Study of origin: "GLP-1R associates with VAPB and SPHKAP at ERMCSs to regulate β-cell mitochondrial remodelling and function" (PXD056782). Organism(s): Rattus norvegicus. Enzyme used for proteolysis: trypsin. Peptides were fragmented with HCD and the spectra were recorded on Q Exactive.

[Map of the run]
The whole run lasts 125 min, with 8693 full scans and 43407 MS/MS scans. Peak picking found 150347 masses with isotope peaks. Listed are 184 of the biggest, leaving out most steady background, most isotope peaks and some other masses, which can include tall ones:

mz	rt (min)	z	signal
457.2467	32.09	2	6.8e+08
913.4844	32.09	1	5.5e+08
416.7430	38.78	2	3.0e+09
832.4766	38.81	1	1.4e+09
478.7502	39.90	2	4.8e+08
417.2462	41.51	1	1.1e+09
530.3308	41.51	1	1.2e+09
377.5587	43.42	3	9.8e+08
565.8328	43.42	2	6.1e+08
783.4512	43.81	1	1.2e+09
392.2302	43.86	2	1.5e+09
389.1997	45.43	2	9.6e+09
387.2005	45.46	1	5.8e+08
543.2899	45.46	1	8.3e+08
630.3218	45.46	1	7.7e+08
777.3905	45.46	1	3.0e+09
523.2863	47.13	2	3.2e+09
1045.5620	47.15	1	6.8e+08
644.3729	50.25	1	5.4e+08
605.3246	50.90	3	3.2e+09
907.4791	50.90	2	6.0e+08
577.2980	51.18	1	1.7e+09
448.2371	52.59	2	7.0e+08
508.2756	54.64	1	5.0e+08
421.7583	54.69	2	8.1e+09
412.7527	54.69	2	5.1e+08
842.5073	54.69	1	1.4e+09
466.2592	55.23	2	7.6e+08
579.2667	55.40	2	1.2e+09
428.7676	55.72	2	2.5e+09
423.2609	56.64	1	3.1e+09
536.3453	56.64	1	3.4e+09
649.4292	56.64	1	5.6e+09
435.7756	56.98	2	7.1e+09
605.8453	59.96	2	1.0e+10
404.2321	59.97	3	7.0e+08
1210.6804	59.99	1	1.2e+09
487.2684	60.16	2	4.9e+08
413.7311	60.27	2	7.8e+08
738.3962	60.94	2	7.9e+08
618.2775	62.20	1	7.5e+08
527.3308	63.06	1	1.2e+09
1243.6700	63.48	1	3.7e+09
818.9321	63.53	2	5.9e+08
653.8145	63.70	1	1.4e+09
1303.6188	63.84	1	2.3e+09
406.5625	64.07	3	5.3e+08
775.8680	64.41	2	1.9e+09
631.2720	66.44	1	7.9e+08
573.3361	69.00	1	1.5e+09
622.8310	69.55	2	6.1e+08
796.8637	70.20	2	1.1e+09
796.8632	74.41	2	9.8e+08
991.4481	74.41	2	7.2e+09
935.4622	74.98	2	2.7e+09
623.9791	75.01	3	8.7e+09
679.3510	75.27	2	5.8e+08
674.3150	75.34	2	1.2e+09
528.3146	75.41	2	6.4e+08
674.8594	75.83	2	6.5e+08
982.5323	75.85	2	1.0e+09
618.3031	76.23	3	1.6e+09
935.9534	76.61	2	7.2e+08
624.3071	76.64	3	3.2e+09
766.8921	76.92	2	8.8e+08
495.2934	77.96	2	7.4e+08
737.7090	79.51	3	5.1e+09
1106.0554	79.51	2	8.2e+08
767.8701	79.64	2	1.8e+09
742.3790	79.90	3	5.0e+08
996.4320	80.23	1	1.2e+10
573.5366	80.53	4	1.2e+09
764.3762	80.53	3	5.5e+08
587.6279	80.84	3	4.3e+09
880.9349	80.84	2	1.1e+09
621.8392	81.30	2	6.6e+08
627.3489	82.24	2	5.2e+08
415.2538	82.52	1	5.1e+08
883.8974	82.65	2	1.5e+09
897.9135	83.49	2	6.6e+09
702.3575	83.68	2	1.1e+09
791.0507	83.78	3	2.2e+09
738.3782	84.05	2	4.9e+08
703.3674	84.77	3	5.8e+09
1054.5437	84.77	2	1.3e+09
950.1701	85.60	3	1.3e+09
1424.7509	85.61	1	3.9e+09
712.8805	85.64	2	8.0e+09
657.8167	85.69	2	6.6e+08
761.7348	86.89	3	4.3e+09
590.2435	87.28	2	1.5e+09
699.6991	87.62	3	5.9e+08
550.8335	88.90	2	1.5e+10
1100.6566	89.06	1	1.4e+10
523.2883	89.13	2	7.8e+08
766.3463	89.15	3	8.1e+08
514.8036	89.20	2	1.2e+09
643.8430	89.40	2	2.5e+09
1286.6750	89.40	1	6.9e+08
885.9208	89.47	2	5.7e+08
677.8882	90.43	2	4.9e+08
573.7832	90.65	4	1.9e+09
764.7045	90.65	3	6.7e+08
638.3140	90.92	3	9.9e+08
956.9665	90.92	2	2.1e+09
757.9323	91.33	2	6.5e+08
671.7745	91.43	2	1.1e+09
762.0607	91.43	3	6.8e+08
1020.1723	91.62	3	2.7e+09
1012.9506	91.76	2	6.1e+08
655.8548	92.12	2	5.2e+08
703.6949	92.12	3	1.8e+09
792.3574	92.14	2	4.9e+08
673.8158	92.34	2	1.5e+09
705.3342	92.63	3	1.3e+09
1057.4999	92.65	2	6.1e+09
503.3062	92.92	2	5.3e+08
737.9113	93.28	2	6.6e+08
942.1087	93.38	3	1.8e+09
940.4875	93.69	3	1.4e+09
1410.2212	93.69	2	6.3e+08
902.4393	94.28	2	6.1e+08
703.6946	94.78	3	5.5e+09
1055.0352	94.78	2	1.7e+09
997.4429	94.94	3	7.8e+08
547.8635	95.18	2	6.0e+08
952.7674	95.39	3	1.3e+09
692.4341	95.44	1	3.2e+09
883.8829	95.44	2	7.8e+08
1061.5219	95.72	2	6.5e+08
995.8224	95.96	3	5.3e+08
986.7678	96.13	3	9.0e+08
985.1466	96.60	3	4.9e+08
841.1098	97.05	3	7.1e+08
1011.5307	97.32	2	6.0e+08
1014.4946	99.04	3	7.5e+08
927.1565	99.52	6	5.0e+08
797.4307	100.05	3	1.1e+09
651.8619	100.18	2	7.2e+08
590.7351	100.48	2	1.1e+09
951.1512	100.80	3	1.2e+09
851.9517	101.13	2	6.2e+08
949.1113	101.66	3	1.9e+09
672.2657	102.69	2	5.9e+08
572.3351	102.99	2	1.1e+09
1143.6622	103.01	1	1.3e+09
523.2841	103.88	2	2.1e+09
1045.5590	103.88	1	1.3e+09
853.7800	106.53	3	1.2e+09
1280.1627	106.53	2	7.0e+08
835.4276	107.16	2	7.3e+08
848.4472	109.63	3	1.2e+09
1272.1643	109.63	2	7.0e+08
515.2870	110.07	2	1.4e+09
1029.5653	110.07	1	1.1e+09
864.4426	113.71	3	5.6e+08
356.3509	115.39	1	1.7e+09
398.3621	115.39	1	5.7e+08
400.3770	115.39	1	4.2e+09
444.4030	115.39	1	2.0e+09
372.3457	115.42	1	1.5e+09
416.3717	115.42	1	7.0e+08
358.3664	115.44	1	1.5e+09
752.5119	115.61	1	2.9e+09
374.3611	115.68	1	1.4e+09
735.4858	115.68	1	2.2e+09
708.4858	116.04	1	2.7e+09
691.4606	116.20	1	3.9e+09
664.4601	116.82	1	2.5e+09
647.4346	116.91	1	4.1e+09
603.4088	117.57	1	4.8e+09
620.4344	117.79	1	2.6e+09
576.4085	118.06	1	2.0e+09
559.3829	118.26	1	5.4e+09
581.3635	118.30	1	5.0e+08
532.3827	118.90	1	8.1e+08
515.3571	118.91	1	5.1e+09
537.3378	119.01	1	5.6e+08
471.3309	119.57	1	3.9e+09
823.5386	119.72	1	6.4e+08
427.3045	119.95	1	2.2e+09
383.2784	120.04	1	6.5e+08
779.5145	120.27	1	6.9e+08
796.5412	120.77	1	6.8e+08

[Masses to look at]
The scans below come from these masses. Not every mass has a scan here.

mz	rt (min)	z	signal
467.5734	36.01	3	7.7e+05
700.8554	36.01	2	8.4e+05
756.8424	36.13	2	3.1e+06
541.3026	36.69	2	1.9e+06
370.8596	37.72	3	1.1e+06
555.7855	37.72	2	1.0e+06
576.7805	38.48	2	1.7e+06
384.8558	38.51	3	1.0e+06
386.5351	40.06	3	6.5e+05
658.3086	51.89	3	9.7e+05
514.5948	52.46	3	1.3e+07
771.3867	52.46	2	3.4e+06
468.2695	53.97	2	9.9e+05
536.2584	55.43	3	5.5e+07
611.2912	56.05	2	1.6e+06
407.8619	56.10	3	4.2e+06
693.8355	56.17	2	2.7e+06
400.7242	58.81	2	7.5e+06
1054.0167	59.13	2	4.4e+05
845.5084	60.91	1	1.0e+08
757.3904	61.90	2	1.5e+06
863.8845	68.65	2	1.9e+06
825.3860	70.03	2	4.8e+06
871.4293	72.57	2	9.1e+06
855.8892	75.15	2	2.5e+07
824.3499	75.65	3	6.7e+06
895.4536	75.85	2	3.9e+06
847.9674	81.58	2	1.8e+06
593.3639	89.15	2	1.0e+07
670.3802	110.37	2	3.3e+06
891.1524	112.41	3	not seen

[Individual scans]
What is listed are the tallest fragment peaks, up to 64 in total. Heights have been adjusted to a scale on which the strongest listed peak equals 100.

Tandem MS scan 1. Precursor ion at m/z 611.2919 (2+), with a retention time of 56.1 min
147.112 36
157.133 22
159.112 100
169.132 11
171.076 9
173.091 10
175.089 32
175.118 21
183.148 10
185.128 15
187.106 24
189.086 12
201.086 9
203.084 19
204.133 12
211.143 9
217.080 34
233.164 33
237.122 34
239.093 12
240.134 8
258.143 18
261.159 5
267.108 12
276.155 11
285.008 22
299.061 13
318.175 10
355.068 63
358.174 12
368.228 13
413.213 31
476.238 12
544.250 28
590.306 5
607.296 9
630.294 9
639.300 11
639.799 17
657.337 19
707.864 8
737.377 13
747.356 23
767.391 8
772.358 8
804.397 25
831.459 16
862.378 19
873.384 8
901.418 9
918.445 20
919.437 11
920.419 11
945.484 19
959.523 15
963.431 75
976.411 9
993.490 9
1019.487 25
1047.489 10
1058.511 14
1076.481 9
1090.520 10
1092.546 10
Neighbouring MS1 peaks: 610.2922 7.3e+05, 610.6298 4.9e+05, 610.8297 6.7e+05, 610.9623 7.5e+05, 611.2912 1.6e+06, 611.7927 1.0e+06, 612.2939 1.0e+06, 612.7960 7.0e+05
First choice: MATNFLMHEK [very strong]
Fragment ions:
147.112	y1
175.089	a2
203.084	b2
258.143	y2-18
276.155	y2
413.213	y3
544.250	y4
657.337	y5
804.397	y6
901.418	y7-17
918.445	y7
1019.487	y8
1090.520	y9

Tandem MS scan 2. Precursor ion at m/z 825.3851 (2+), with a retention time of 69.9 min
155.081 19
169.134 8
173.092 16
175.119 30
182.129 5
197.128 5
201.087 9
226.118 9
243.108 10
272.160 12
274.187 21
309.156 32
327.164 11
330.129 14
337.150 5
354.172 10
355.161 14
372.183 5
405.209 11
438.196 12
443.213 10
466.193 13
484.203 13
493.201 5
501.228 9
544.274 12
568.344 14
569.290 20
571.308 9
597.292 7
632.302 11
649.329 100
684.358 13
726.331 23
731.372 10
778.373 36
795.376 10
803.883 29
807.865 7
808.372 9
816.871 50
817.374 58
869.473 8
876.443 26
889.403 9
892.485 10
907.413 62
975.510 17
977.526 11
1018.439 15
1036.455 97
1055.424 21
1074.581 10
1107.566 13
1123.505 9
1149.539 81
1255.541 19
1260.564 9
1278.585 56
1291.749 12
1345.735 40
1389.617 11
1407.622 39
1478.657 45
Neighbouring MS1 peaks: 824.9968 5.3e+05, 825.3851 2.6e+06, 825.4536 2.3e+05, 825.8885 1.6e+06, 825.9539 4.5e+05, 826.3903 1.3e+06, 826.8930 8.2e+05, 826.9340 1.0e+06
First choice: (+43.01)-KAEELEEEPFTER [strong]
Fragment ions:
173.092	int(AE-28)
175.119	y1
201.087	int(AE)
226.118	b2-17
330.129	int(AEE)
354.172	b3-18
355.161	b3-17
372.183	b3
405.209	y3
443.213	int(AEEL)
484.203	b4-17
501.228	b4
597.292	b5-17
632.302	y5-17
649.329	y5
726.331	b6-17
778.373	y6
816.871	p-17^2
817.374	p-17^2 M+1
889.403	y7-18
907.413	y7
1018.439	y8-18
1036.455	y8
1149.539	y9
1260.564	y10-18
1278.585	y10
1389.617	y11-18
1407.622	y11
1478.657	y12

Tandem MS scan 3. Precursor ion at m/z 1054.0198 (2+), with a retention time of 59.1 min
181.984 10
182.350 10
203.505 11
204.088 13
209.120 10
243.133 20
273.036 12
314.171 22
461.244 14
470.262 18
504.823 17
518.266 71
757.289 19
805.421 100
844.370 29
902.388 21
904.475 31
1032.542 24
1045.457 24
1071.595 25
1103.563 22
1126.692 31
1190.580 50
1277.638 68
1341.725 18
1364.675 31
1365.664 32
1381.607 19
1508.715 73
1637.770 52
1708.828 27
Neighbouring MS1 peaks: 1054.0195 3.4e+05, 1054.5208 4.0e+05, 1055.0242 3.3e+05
First choice: GVLEAEGSSSSAQVSTVGQASR [very strong]
Fragment ions:
243.133	int(LE)
314.171	int(LEA)
461.244	y4
470.262	b5
518.266	y5
805.421	y8
904.475	y9
1032.542	y10
1103.563	y11
1277.638	y13
1364.675	y14
1508.715	y16
1637.770	y17
1708.828	y18

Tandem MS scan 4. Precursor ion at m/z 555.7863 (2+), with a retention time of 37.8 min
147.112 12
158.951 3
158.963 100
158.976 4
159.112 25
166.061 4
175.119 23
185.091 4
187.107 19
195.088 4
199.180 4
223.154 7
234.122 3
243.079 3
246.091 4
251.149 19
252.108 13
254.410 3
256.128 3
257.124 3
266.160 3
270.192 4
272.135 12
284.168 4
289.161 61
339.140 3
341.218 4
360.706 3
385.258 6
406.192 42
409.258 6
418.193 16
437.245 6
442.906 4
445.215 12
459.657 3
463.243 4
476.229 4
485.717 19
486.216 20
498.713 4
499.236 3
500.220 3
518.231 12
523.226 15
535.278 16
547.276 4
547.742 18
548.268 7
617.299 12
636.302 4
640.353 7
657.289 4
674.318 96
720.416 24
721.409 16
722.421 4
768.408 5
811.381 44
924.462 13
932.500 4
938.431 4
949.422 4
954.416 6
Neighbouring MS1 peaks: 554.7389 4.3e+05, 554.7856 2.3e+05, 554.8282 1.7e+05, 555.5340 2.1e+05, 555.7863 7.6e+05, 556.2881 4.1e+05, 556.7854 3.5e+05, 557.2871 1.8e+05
First choice: SVLHGVNDNR [very strong]
Fragment ions:
159.112	a2
175.119	y1
187.107	b2
195.088	int(HG)
223.154	int(LH-28)
251.149	int(LH)
272.135	y2-17
289.161	y2
406.192	y7^2
409.258	a4
437.245	b4
500.220	y4-18
518.231	y4
547.276	p-17^2
617.299	y5
657.289	y6-17
674.318	y6
811.381	y7
924.462	y8

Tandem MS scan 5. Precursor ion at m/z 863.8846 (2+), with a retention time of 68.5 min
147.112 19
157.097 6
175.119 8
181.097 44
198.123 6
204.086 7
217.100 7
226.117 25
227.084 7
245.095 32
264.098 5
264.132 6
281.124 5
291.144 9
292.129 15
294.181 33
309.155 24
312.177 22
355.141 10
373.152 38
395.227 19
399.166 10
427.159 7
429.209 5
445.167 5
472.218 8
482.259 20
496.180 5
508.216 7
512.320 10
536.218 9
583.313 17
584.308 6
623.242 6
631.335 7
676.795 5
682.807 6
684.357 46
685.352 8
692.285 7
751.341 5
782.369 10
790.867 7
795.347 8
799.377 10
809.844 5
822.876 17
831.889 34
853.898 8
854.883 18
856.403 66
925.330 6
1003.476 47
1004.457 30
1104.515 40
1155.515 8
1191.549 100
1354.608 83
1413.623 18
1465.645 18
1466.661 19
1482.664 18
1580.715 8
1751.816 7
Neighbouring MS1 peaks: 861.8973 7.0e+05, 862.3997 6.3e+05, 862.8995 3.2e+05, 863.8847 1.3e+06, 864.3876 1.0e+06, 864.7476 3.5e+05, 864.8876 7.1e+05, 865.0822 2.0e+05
First choice: M(+15.99)PQYSTFGDTTSTFK [very strong]
Fragment ions:
147.112	y1
181.097	b2-64
198.123	int(PQ-28)
217.100	a2
226.117	int(PQ)
227.084	b2-18
245.095	b2
264.132	int(QY-28)
292.129	int(QY)
294.181	y2
309.155	b3-64
355.141	b3-18
373.152	b3
395.227	y3
472.218	b4-64
482.259	y4
536.218	b4
583.313	y5
623.242	b5
684.357	y6
799.377	y7
831.889	p-64^2
854.883	p-18^2
856.403	y8
1003.476	y9
1104.515	y10
1191.549	y11
1354.608	y12
1465.645	y13-17
1482.664	y13

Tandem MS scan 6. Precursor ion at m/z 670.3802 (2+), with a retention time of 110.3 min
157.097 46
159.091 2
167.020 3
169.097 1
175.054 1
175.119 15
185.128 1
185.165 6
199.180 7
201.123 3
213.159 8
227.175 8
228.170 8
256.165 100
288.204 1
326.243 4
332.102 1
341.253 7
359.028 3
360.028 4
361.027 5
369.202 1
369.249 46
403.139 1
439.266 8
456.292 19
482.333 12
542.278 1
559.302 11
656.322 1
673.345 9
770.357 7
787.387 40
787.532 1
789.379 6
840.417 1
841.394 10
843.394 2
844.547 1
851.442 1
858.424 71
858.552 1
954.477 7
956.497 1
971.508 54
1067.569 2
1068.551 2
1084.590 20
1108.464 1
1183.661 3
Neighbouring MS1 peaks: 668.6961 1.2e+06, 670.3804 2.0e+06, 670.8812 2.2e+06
First choice: (+43.01)-LVILANNCPALR [strong]
Fragment ions:
157.097	b1
169.097	int(PA)
175.119	y1
185.128	int(LA)
185.165	int(VI-28)
199.180	int(IL-28)
213.159	int(VI)
227.175	int(IL)
228.170	a2
256.165	b2
288.204	y2
326.243	int(VIL)
332.102	int(NNC)
341.253	a3
369.249	b3
403.139	int(ANNC)
439.266	y4-17
456.292	y4
482.333	b4
542.278	y5-17
559.302	y5
656.322	y6-17
673.345	y6
770.357	y7-17
787.387	y7
841.394	y8-17
858.424	y8
954.477	y9-17
971.508	y9
1067.569	y10-17
1084.590	y10
1183.661	y11

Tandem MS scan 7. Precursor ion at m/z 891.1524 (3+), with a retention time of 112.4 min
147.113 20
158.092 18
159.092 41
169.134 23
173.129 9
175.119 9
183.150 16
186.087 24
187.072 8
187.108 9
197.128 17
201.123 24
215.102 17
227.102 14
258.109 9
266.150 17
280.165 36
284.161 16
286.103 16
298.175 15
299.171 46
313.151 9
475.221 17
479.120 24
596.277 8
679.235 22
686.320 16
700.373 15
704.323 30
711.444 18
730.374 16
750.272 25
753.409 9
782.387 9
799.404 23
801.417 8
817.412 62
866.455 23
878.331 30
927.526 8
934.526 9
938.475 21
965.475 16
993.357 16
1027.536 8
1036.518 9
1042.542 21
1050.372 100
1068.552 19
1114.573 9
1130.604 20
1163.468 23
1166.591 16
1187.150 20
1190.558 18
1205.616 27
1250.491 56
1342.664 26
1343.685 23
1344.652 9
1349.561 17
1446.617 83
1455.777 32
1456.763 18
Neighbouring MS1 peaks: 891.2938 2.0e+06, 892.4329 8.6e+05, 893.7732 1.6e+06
First choice: none found

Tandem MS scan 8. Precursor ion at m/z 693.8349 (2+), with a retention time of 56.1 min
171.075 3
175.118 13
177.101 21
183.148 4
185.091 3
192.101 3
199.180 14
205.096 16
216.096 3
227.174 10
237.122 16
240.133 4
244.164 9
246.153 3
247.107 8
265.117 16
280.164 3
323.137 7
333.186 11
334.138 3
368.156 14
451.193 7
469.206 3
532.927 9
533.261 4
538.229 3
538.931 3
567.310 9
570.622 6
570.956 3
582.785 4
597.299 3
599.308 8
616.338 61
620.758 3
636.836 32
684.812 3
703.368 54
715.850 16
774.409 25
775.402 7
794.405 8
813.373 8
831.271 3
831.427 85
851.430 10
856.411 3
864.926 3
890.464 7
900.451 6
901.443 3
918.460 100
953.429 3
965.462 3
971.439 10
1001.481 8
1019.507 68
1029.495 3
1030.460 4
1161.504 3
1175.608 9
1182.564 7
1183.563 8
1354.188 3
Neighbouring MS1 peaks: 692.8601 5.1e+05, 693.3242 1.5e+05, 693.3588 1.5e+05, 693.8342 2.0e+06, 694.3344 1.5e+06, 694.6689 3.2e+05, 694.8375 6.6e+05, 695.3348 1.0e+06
First choice: GFYTSGASPSVSAR [very strong]
Fragment ions:
175.118	y1
177.101	a2
185.091	int(SP)
205.096	b2
216.096	int(SGA)
237.122	int(YT-28)
246.153	y2
247.107	int(YT-18)
265.117	int(YT)
333.186	y3
368.156	b3
451.193	b4-18
469.206	b4
538.229	b5-18
582.785	y12-18^2
599.308	y6-17
616.338	y6
703.368	y7
774.409	y8
831.427	y9
900.451	y10-18
918.460	y10
1019.507	y11
1182.564	y12
1183.563	y12 M+1

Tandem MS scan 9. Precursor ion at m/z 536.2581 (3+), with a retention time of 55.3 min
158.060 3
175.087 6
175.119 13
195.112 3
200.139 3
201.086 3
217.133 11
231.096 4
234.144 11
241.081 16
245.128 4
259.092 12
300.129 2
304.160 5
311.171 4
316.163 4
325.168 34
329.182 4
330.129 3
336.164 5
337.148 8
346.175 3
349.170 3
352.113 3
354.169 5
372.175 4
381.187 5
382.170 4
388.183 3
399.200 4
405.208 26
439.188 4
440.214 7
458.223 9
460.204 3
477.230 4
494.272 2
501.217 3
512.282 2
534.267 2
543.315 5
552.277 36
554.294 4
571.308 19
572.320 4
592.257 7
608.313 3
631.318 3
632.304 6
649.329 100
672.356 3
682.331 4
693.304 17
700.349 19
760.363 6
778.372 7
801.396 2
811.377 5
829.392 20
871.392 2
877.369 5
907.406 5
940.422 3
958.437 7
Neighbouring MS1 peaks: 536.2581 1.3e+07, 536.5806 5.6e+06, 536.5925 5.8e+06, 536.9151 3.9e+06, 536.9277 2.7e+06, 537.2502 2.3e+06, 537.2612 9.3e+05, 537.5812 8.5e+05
Relative to scan 2, the neutral mass is about 43.00 Da lighter. Shared peaks include that scan's y1, y3, y5, y6 and y7. Moved by the same mass: scan 2's b3 to 329.182, b4 to 458.223.
First choice: KAEELEEEPFTER [very strong]
Fragment ions:
175.119	y1
200.139	b2
201.086	int(AE)
217.133	int(PF-28)
231.096	int(TE)
241.081	int(EE-18)
245.128	int(PF)
259.092	int(EE)
304.160	y2
311.171	b3-18
316.163	y5-18^2
325.168	y5^2
329.182	b3
330.129	int(AEE)
346.175	int(PFT)
372.175	int(EEL)
388.183	y3-17
405.208	y3
440.214	b4-18
458.223	b4
501.217	int(EELE)
534.267	y4-18
543.315	a5
552.277	y4
571.308	b5
631.318	y5-18
632.304	y5-17
649.329	y5
672.356	a6
700.349	b6
760.363	y6-18
778.372	y6
801.396	a7
811.377	b7-18
829.392	b7
907.406	y7
940.422	b8-18
958.437	b8

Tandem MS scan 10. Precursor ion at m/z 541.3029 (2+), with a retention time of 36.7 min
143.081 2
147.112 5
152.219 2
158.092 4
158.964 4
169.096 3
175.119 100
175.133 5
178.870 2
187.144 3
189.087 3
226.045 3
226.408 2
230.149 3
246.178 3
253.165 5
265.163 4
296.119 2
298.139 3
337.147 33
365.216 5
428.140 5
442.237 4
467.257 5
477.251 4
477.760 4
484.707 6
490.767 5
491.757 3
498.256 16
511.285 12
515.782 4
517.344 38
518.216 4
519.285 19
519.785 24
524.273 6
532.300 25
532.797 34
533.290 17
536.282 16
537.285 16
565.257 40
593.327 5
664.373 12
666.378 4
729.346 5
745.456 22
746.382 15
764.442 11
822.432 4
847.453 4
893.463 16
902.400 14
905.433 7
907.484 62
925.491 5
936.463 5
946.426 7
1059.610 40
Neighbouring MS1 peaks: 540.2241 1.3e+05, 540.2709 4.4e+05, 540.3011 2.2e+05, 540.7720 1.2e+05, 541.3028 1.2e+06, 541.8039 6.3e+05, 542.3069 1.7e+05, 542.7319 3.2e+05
First choice: no peptide assigned

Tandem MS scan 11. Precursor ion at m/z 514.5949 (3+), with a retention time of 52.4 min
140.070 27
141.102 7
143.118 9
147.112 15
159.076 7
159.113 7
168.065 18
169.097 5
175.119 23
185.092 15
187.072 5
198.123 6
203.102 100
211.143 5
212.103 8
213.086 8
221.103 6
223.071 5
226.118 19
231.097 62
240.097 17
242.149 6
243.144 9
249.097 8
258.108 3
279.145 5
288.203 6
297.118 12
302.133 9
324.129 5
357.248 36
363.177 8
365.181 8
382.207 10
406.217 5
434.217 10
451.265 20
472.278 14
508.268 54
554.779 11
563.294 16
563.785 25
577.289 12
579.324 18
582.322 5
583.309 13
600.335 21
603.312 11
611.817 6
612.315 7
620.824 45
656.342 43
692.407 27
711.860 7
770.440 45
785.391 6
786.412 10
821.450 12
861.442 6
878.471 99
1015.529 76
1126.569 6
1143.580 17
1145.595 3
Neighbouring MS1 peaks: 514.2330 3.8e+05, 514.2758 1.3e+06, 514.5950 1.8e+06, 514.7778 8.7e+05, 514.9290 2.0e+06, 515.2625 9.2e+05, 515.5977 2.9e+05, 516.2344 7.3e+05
First choice: TEAPQHGELQYLR [very strong]
Fragment ions:
141.102	int(AP-28)
159.076	int(GE-28)
169.097	int(AP)
175.119	y1
187.072	int(GE)
198.123	int(PQ-28)
203.102	a2
213.086	b2-18
226.118	int(PQ)
231.097	b2
242.149	int(LQ)
288.203	y2
302.133	b3
324.129	int(HGE)
363.177	int(PQH)
451.265	y3
508.268	y8^2
563.294	y9-18^2
563.785	y9-17^2
579.324	y4
611.817	y10-18^2
612.315	y10-17^2
620.824	y10^2
656.342	y11^2
692.407	y5
711.860	y12-18^2
821.450	y6
861.442	y7-17
878.471	y7
1015.529	y8
1126.569	y9-17
1143.580	y9

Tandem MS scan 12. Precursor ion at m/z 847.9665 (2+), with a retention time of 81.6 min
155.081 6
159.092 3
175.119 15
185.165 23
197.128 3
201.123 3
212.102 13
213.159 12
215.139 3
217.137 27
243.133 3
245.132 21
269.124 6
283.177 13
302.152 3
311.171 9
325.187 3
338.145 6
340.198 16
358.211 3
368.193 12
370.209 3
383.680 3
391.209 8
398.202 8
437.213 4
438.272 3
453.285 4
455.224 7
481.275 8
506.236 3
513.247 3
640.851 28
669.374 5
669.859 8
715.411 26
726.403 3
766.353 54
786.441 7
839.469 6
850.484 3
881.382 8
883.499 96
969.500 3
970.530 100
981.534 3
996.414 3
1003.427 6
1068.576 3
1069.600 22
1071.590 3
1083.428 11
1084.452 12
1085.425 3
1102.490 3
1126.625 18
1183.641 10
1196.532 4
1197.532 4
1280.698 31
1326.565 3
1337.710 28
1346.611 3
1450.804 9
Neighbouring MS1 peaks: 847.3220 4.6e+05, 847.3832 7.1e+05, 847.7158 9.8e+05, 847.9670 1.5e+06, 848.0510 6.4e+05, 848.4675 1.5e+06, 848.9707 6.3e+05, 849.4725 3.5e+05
First choice: MLLGPGGVSPAPATSLAR [very strong]
Fragment ions:
155.081	int(GP)
175.119	y1
201.123	int(SL)
212.102	int(GPG)
217.137	a2
245.132	b2
269.124	int(GPGG)
311.171	int(PGGV)
325.187	int(LGPG)
358.211	b3
398.202	int(PGGVS)
640.851	y14^2
715.411	y7
786.441	y8
883.499	y9
970.530	y10
1069.600	y11
1126.625	y12
1183.641	y13
1280.698	y14
1337.710	y15
1450.804	y16

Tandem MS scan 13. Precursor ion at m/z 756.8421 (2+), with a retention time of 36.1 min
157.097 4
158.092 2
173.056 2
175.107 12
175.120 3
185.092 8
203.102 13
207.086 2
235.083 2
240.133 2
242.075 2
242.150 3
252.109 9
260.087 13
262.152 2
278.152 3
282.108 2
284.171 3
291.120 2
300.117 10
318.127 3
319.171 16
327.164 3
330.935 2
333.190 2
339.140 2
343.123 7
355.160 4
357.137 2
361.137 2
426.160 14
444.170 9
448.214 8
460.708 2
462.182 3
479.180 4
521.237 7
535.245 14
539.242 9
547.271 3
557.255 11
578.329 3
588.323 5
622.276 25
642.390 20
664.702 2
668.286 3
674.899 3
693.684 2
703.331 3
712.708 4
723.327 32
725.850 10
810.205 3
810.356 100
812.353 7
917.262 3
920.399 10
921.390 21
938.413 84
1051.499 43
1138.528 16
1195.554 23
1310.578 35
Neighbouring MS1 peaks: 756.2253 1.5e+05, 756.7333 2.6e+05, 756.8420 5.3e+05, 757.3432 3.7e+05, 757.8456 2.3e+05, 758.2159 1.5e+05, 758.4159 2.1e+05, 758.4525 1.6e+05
First choice: TTDGSLQSTSSEGSR [very strong]
Fragment ions:
158.092	y1-17
173.056	int(DG)
175.107	a2
175.120	y1
185.092	b2-18
203.102	b2
242.075	int(DGS-18)
242.150	int(LQ)
260.087	int(DGS)
262.152	y2
300.117	b3-18
318.127	b3
319.171	y3
357.137	b4-18
361.137	int(TDGS)
444.170	b5-18
448.214	y4
460.708	y9-18^2
462.182	b5
535.245	y5
557.255	b6-18
622.276	y6
703.331	b7
723.327	y7
810.356	y8
920.399	y9-18
921.390	y9-17
938.413	y9
1051.499	y10
1138.528	y11
1195.554	y12
1310.578	y13

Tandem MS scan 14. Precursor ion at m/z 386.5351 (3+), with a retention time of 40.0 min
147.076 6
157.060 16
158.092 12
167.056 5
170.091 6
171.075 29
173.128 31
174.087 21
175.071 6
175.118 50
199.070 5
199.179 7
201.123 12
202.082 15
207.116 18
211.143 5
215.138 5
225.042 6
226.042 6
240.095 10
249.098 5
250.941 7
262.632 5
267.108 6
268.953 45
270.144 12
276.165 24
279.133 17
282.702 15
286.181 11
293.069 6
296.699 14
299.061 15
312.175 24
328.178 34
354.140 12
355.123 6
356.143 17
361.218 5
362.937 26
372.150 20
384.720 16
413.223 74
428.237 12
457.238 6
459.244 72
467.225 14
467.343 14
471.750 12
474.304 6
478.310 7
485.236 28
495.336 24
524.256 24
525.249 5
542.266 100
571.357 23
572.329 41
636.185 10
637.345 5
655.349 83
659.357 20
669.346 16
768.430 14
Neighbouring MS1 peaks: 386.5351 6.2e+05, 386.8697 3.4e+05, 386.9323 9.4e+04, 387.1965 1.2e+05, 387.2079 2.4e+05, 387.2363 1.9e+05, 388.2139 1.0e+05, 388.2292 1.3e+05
First choice: QSSSLLEHTR [very strong]
Fragment ions:
147.076	int(SS-28)
157.060	int(SS-18)
158.092	y1-17
173.128	int(SL-28)
175.071	int(SS)
175.118	y1
199.070	b2-17
201.123	int(SL)
207.116	y3^2
249.098	int(EH-18)
262.632	y4-18^2
267.108	int(EH)
276.165	y2
328.178	y5^2
372.150	b4-18
384.720	y6^2
413.223	y3
428.237	y7^2
471.750	y8^2
485.236	b5-18
524.256	y4-18
542.266	y4
637.345	y5-18
655.349	y5
768.430	y6

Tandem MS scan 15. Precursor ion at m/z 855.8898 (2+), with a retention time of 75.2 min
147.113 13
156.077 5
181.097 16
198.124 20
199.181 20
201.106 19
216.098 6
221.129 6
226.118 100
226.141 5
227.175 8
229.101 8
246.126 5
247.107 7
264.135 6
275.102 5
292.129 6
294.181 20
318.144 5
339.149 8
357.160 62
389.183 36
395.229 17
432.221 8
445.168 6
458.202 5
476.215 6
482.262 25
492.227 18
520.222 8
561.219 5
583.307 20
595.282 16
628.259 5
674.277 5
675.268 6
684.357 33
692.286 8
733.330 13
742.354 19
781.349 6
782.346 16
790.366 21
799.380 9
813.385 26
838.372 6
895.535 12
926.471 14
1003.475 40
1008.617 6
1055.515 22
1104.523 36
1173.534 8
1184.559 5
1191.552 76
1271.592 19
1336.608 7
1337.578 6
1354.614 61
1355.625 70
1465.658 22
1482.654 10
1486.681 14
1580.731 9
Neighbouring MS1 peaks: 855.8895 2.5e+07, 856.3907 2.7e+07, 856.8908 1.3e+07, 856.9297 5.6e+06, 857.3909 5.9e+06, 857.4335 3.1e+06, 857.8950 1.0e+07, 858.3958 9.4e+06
Relative to scan 5, this peptide measures about 15.99 Da lighter. The peaks in common include scan 5's y4, y5, y6, y7, y9, y10, y11 and y12. Moved by the same mass: that scan's b2 to 229.101, b3 to 357.160, b4 to 520.222.
First choice: MPQYSTFGDTTSTFK [very strong]
Fragment ions:
147.113	y1
198.124	int(PQ-28)
201.106	a2
226.118	int(PQ)
229.101	b2
264.135	int(QY-28)
292.129	int(QY)
294.181	y2
339.149	b3-18
357.160	b3
389.183	int(PQY)
395.229	y3
476.215	int(PQYS)
482.262	y4
492.227	a4
520.222	b4
583.307	y5
684.357	y6
733.330	y13-17^2
790.366	y14^2
799.380	y7
1003.475	y9
1104.523	y10
1173.534	y11-18
1191.552	y11
1336.608	y12-18
1337.578	y12-17
1354.614	y12
1355.625	y12 M+1
1465.658	y13-17

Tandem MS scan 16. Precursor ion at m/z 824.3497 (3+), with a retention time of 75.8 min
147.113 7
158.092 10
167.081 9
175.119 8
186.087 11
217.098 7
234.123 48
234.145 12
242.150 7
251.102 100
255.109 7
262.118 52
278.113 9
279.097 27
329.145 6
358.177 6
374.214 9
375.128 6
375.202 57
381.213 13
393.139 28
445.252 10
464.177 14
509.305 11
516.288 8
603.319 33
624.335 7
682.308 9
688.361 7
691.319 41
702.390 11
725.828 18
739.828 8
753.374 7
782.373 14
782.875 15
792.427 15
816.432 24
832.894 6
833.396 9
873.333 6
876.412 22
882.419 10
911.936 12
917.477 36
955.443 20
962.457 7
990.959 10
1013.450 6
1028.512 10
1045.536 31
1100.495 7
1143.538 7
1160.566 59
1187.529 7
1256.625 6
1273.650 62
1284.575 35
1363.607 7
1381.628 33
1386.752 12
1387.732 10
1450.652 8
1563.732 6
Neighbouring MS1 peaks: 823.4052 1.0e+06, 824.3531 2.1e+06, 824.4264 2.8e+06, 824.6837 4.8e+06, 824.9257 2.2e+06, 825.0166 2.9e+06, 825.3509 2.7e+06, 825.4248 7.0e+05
First choice: DYNASASTIS(+79.97)PPSSMEEDKFSK [very strong]
Fragment ions:
147.113	y1
158.092	int(NA-28)
186.087	int(NA)
234.145	y2
251.102	a2
278.113	int(YN)
279.097	b2
375.128	b3-18
381.213	y3
393.139	b3
464.177	b4
509.305	y4
624.335	y5
682.308	y12-18^2
691.319	y12^2
725.828	y13-98^2
753.374	y6
782.373	y14-98^2
782.875	y14-98^2 M+1
832.894	y15-98^2
833.396	y15-98^2 M+1
876.412	y16-98^2
882.419	y7
911.936	y17-98^2
955.443	y18-98^2
990.959	y19-98^2
1013.450	y8
1100.495	y9
1187.529	y10
1284.575	y11
1363.607	y12-18
1381.628	y12
1450.652	y13-98
1563.732	y14-98

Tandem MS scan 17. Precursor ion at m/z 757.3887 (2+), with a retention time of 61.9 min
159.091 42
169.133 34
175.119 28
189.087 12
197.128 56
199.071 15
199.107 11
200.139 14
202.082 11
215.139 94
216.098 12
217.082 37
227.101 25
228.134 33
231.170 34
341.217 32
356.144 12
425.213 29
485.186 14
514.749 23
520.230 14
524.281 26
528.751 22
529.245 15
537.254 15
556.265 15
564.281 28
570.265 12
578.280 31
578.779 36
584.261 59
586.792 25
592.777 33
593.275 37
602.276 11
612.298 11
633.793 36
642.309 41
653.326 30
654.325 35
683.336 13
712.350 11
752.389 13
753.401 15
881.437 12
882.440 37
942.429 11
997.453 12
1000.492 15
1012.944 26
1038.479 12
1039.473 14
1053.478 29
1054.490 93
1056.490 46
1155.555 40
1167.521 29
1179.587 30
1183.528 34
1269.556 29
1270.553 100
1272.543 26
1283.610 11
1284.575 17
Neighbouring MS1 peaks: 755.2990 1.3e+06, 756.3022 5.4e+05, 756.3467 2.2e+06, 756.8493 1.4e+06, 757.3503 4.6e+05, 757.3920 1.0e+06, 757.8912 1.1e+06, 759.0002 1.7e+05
First choice: VPEEEKETNVQVL [very strong]
Fragment ions:
169.133	a2
197.128	b2
231.170	y2
341.217	y3-18
356.144	int(PEE)
485.186	int(PEEE)
520.230	b9-17^2
528.751	b9^2
578.280	b10^2
578.779	b10^2 M+1
584.261	b5
633.793	b11-17^2
642.309	b11^2
683.336	b12-17^2
712.350	b6
1038.479	b9-18
1039.473	b9-18 M+1
1056.490	b9
1155.555	b10
1283.610	b11

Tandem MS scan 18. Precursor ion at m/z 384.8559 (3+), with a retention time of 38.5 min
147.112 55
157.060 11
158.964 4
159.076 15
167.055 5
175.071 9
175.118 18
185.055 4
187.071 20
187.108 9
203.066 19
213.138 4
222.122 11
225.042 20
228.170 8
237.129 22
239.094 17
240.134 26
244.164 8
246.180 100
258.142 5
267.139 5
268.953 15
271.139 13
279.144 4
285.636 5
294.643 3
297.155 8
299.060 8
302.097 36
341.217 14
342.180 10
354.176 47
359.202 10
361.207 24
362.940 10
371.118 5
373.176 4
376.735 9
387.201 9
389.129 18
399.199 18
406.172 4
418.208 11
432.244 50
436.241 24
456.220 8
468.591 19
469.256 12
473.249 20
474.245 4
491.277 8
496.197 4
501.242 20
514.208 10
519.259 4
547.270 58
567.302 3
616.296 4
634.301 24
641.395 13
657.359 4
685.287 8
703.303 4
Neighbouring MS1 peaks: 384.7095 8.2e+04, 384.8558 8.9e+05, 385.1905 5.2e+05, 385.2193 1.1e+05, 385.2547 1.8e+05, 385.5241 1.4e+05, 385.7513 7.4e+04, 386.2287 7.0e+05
First choice: EKGGFSDADVK [very strong]
Fragment ions:
147.112	y1
159.076	int(DA-28)
175.071	int(SD-28)
185.055	int(SD-18)
187.071	int(DA)
203.066	int(SD)
228.170	y2-18
240.134	b2-18
246.180	y2
258.142	b2
294.643	b6-18^2
297.155	b3-18
302.097	int(DAD)
354.176	b4-18
361.207	y3
389.129	int(SDAD)
432.244	y4
501.242	b5-18
519.259	b5
547.270	y5
616.296	y6-18
634.301	y6
703.303	b7-18

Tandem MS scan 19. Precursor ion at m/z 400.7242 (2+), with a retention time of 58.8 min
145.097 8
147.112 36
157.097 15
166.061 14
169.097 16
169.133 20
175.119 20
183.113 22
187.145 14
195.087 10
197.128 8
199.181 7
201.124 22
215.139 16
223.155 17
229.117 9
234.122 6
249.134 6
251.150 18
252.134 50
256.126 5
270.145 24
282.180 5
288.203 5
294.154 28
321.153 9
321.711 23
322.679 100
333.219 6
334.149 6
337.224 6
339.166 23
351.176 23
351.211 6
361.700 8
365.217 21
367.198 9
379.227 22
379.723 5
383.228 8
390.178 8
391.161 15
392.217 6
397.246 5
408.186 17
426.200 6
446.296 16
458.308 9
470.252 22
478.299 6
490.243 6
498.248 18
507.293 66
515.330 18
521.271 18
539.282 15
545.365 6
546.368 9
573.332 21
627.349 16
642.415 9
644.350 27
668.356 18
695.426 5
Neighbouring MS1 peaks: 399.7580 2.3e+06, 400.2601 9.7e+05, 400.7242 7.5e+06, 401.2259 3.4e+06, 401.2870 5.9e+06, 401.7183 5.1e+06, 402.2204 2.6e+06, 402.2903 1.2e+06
First choice: (+43.01)-IHGVGFK [moderate]
Fragment ions:
147.112	y1
157.097	b1
294.154	b2
322.679	y6^2
351.176	b3
507.293	y5
644.350	y6

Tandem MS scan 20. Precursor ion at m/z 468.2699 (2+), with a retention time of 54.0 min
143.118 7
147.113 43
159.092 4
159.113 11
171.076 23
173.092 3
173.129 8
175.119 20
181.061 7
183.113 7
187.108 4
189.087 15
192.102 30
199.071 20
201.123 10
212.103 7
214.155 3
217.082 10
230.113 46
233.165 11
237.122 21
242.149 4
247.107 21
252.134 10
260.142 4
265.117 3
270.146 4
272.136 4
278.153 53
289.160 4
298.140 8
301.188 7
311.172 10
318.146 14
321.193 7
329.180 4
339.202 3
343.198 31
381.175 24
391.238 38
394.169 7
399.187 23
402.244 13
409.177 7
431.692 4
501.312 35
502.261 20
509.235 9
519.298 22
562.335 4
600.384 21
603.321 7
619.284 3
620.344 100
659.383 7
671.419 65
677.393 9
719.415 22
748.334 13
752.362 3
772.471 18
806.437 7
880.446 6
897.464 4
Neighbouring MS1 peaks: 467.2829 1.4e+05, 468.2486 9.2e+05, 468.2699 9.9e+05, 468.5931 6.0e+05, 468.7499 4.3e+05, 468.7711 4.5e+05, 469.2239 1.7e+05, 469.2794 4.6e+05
First choice: YTAVVLNR [very strong]
Fragment ions:
175.119	y1
237.122	a2
247.107	b2-18
265.117	b2
272.136	y2-17
289.160	y2
318.146	b3-18
402.244	y3
501.312	y4
600.384	y5
671.419	y6
772.471	y7

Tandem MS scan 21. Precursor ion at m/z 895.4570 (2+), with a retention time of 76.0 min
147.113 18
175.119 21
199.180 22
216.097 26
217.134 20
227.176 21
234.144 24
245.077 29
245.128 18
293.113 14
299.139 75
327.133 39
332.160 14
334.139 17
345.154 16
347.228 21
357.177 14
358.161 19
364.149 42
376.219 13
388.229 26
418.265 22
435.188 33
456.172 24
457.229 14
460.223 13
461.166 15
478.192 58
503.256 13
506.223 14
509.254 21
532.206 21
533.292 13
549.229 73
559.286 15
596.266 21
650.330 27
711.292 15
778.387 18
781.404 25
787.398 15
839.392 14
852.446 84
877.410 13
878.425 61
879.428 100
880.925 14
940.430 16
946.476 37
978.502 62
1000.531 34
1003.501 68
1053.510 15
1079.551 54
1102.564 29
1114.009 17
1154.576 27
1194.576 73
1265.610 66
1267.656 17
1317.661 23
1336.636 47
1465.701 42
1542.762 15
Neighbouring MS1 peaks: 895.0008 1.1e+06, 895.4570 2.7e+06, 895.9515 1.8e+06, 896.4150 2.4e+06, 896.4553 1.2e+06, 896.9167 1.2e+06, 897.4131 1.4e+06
First choice: LDPFSQVGPGSETVTQK [strong]
Fragment ions:
147.113	y1
376.219	y3
650.330	y13-18^2
781.404	y15^2
787.398	b7
946.476	y9
1003.501	y10
1102.564	y11
1317.661	y13

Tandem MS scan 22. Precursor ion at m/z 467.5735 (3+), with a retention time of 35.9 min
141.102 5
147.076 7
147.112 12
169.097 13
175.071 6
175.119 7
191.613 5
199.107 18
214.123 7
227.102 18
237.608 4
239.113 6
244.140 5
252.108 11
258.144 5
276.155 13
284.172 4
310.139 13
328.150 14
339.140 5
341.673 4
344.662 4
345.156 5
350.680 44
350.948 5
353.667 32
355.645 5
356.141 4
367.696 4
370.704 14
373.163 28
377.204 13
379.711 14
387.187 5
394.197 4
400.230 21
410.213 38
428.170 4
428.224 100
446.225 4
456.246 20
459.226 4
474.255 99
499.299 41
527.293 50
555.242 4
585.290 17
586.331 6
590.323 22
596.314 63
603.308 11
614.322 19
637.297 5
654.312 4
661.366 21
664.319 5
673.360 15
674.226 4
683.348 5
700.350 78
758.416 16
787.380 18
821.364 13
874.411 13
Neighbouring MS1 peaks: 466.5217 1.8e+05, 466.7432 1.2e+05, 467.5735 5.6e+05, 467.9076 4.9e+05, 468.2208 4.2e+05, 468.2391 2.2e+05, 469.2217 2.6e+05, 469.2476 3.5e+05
First choice: RSPSVSSPEPTEK [very strong]
Fragment ions:
147.076	int(SS-28)
147.112	y1
175.071	int(SS)
199.107	int(PT)
227.102	int(PE)
244.140	b2
258.144	y2-18
276.155	y2
310.139	int(EPT-18)
328.150	int(EPT)
341.673	y6-18^2
350.680	y6^2
377.204	y3
394.197	y7^2
400.230	a4
410.213	b4-18
428.224	b4
456.246	y4-18
474.255	y4
499.299	a5
527.293	b5
585.290	y5-18
586.331	a6
596.314	b6-18
614.322	b6
683.348	b7-18
700.350	y6
787.380	y7
874.411	y8

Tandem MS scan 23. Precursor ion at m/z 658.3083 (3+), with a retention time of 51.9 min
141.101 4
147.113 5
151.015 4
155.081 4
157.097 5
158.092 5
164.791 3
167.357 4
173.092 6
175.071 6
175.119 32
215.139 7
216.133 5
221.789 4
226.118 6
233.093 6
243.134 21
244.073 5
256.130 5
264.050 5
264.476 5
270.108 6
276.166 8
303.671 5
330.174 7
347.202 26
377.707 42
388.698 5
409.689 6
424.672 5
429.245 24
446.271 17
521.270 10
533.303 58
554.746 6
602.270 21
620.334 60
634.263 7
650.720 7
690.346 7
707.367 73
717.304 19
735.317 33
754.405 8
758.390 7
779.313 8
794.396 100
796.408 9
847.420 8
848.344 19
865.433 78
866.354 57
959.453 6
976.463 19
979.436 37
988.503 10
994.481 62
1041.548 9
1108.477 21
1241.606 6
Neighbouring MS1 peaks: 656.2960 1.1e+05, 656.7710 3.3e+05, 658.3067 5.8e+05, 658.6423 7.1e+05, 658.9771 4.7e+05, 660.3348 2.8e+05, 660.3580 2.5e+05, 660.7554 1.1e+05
First choice: SKSDSETMIEASSSSVATR [very strong]
Fragment ions:
155.081	int(AT-18)
158.092	y1-17
173.092	int(AT)
175.071	int(SS)
175.119	y1
215.139	int(IE-28)
216.133	b2
233.093	int(TM)
243.134	int(IE)
276.166	y2
330.174	y3-17
347.202	y3
388.698	y8-18^2
424.672	b8-18^2
429.245	y4-17
446.271	y4
533.303	y5
554.746	b10^2
620.334	y6
634.263	b6
690.346	y7-17
707.367	y7
717.304	b7-18
735.317	b7
794.396	y8
847.420	y9-18
848.344	b8-18
865.433	y9
866.354	b8
976.463	y10-18
979.436	b9
994.481	y10
1108.477	b10

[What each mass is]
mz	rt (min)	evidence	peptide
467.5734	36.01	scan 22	RSPSVSSPEPTEK
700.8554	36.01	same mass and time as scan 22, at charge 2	RSPSVSSPEPTEK
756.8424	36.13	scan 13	TTDGSLQSTSSEGSR
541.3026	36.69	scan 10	unlabelled
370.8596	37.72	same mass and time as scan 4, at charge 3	SVLHGVNDNR
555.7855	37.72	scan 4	SVLHGVNDNR
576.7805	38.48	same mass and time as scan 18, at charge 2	EKGGFSDADVK
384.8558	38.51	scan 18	EKGGFSDADVK
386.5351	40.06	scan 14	QSSSLLEHTR
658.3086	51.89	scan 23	SKSDSETMIEASSSSVATR
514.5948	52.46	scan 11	TEAPQHGELQYLR
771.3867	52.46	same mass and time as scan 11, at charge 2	TEAPQHGELQYLR
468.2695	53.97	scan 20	YTAVVLNR
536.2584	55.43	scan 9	KAEELEEEPFTER
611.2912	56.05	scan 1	MATNFLMHEK
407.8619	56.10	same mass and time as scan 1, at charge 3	MATNFLMHEK
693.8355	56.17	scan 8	GFYTSGASPSVSAR
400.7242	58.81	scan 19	(+43.01)-IHGVGFK (uncertain)
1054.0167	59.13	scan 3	GVLEAEGSSSSAQVSTVGQASR
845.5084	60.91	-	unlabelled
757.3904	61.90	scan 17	VPEEEKETNVQVL
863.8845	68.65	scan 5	M(+15.99)PQYSTFGDTTSTFK
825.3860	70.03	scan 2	(+43.01)-KAEELEEEPFTER
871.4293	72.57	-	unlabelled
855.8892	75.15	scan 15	MPQYSTFGDTTSTFK
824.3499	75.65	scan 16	DYNASASTIS(+79.97)PPSSMEEDKFSK
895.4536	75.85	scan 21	LDPFSQVGPGSETVTQK
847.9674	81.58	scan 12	MLLGPGGVSPAPATSLAR
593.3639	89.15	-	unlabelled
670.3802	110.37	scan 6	(+43.01)-LVILANNCPALR
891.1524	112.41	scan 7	unlabelled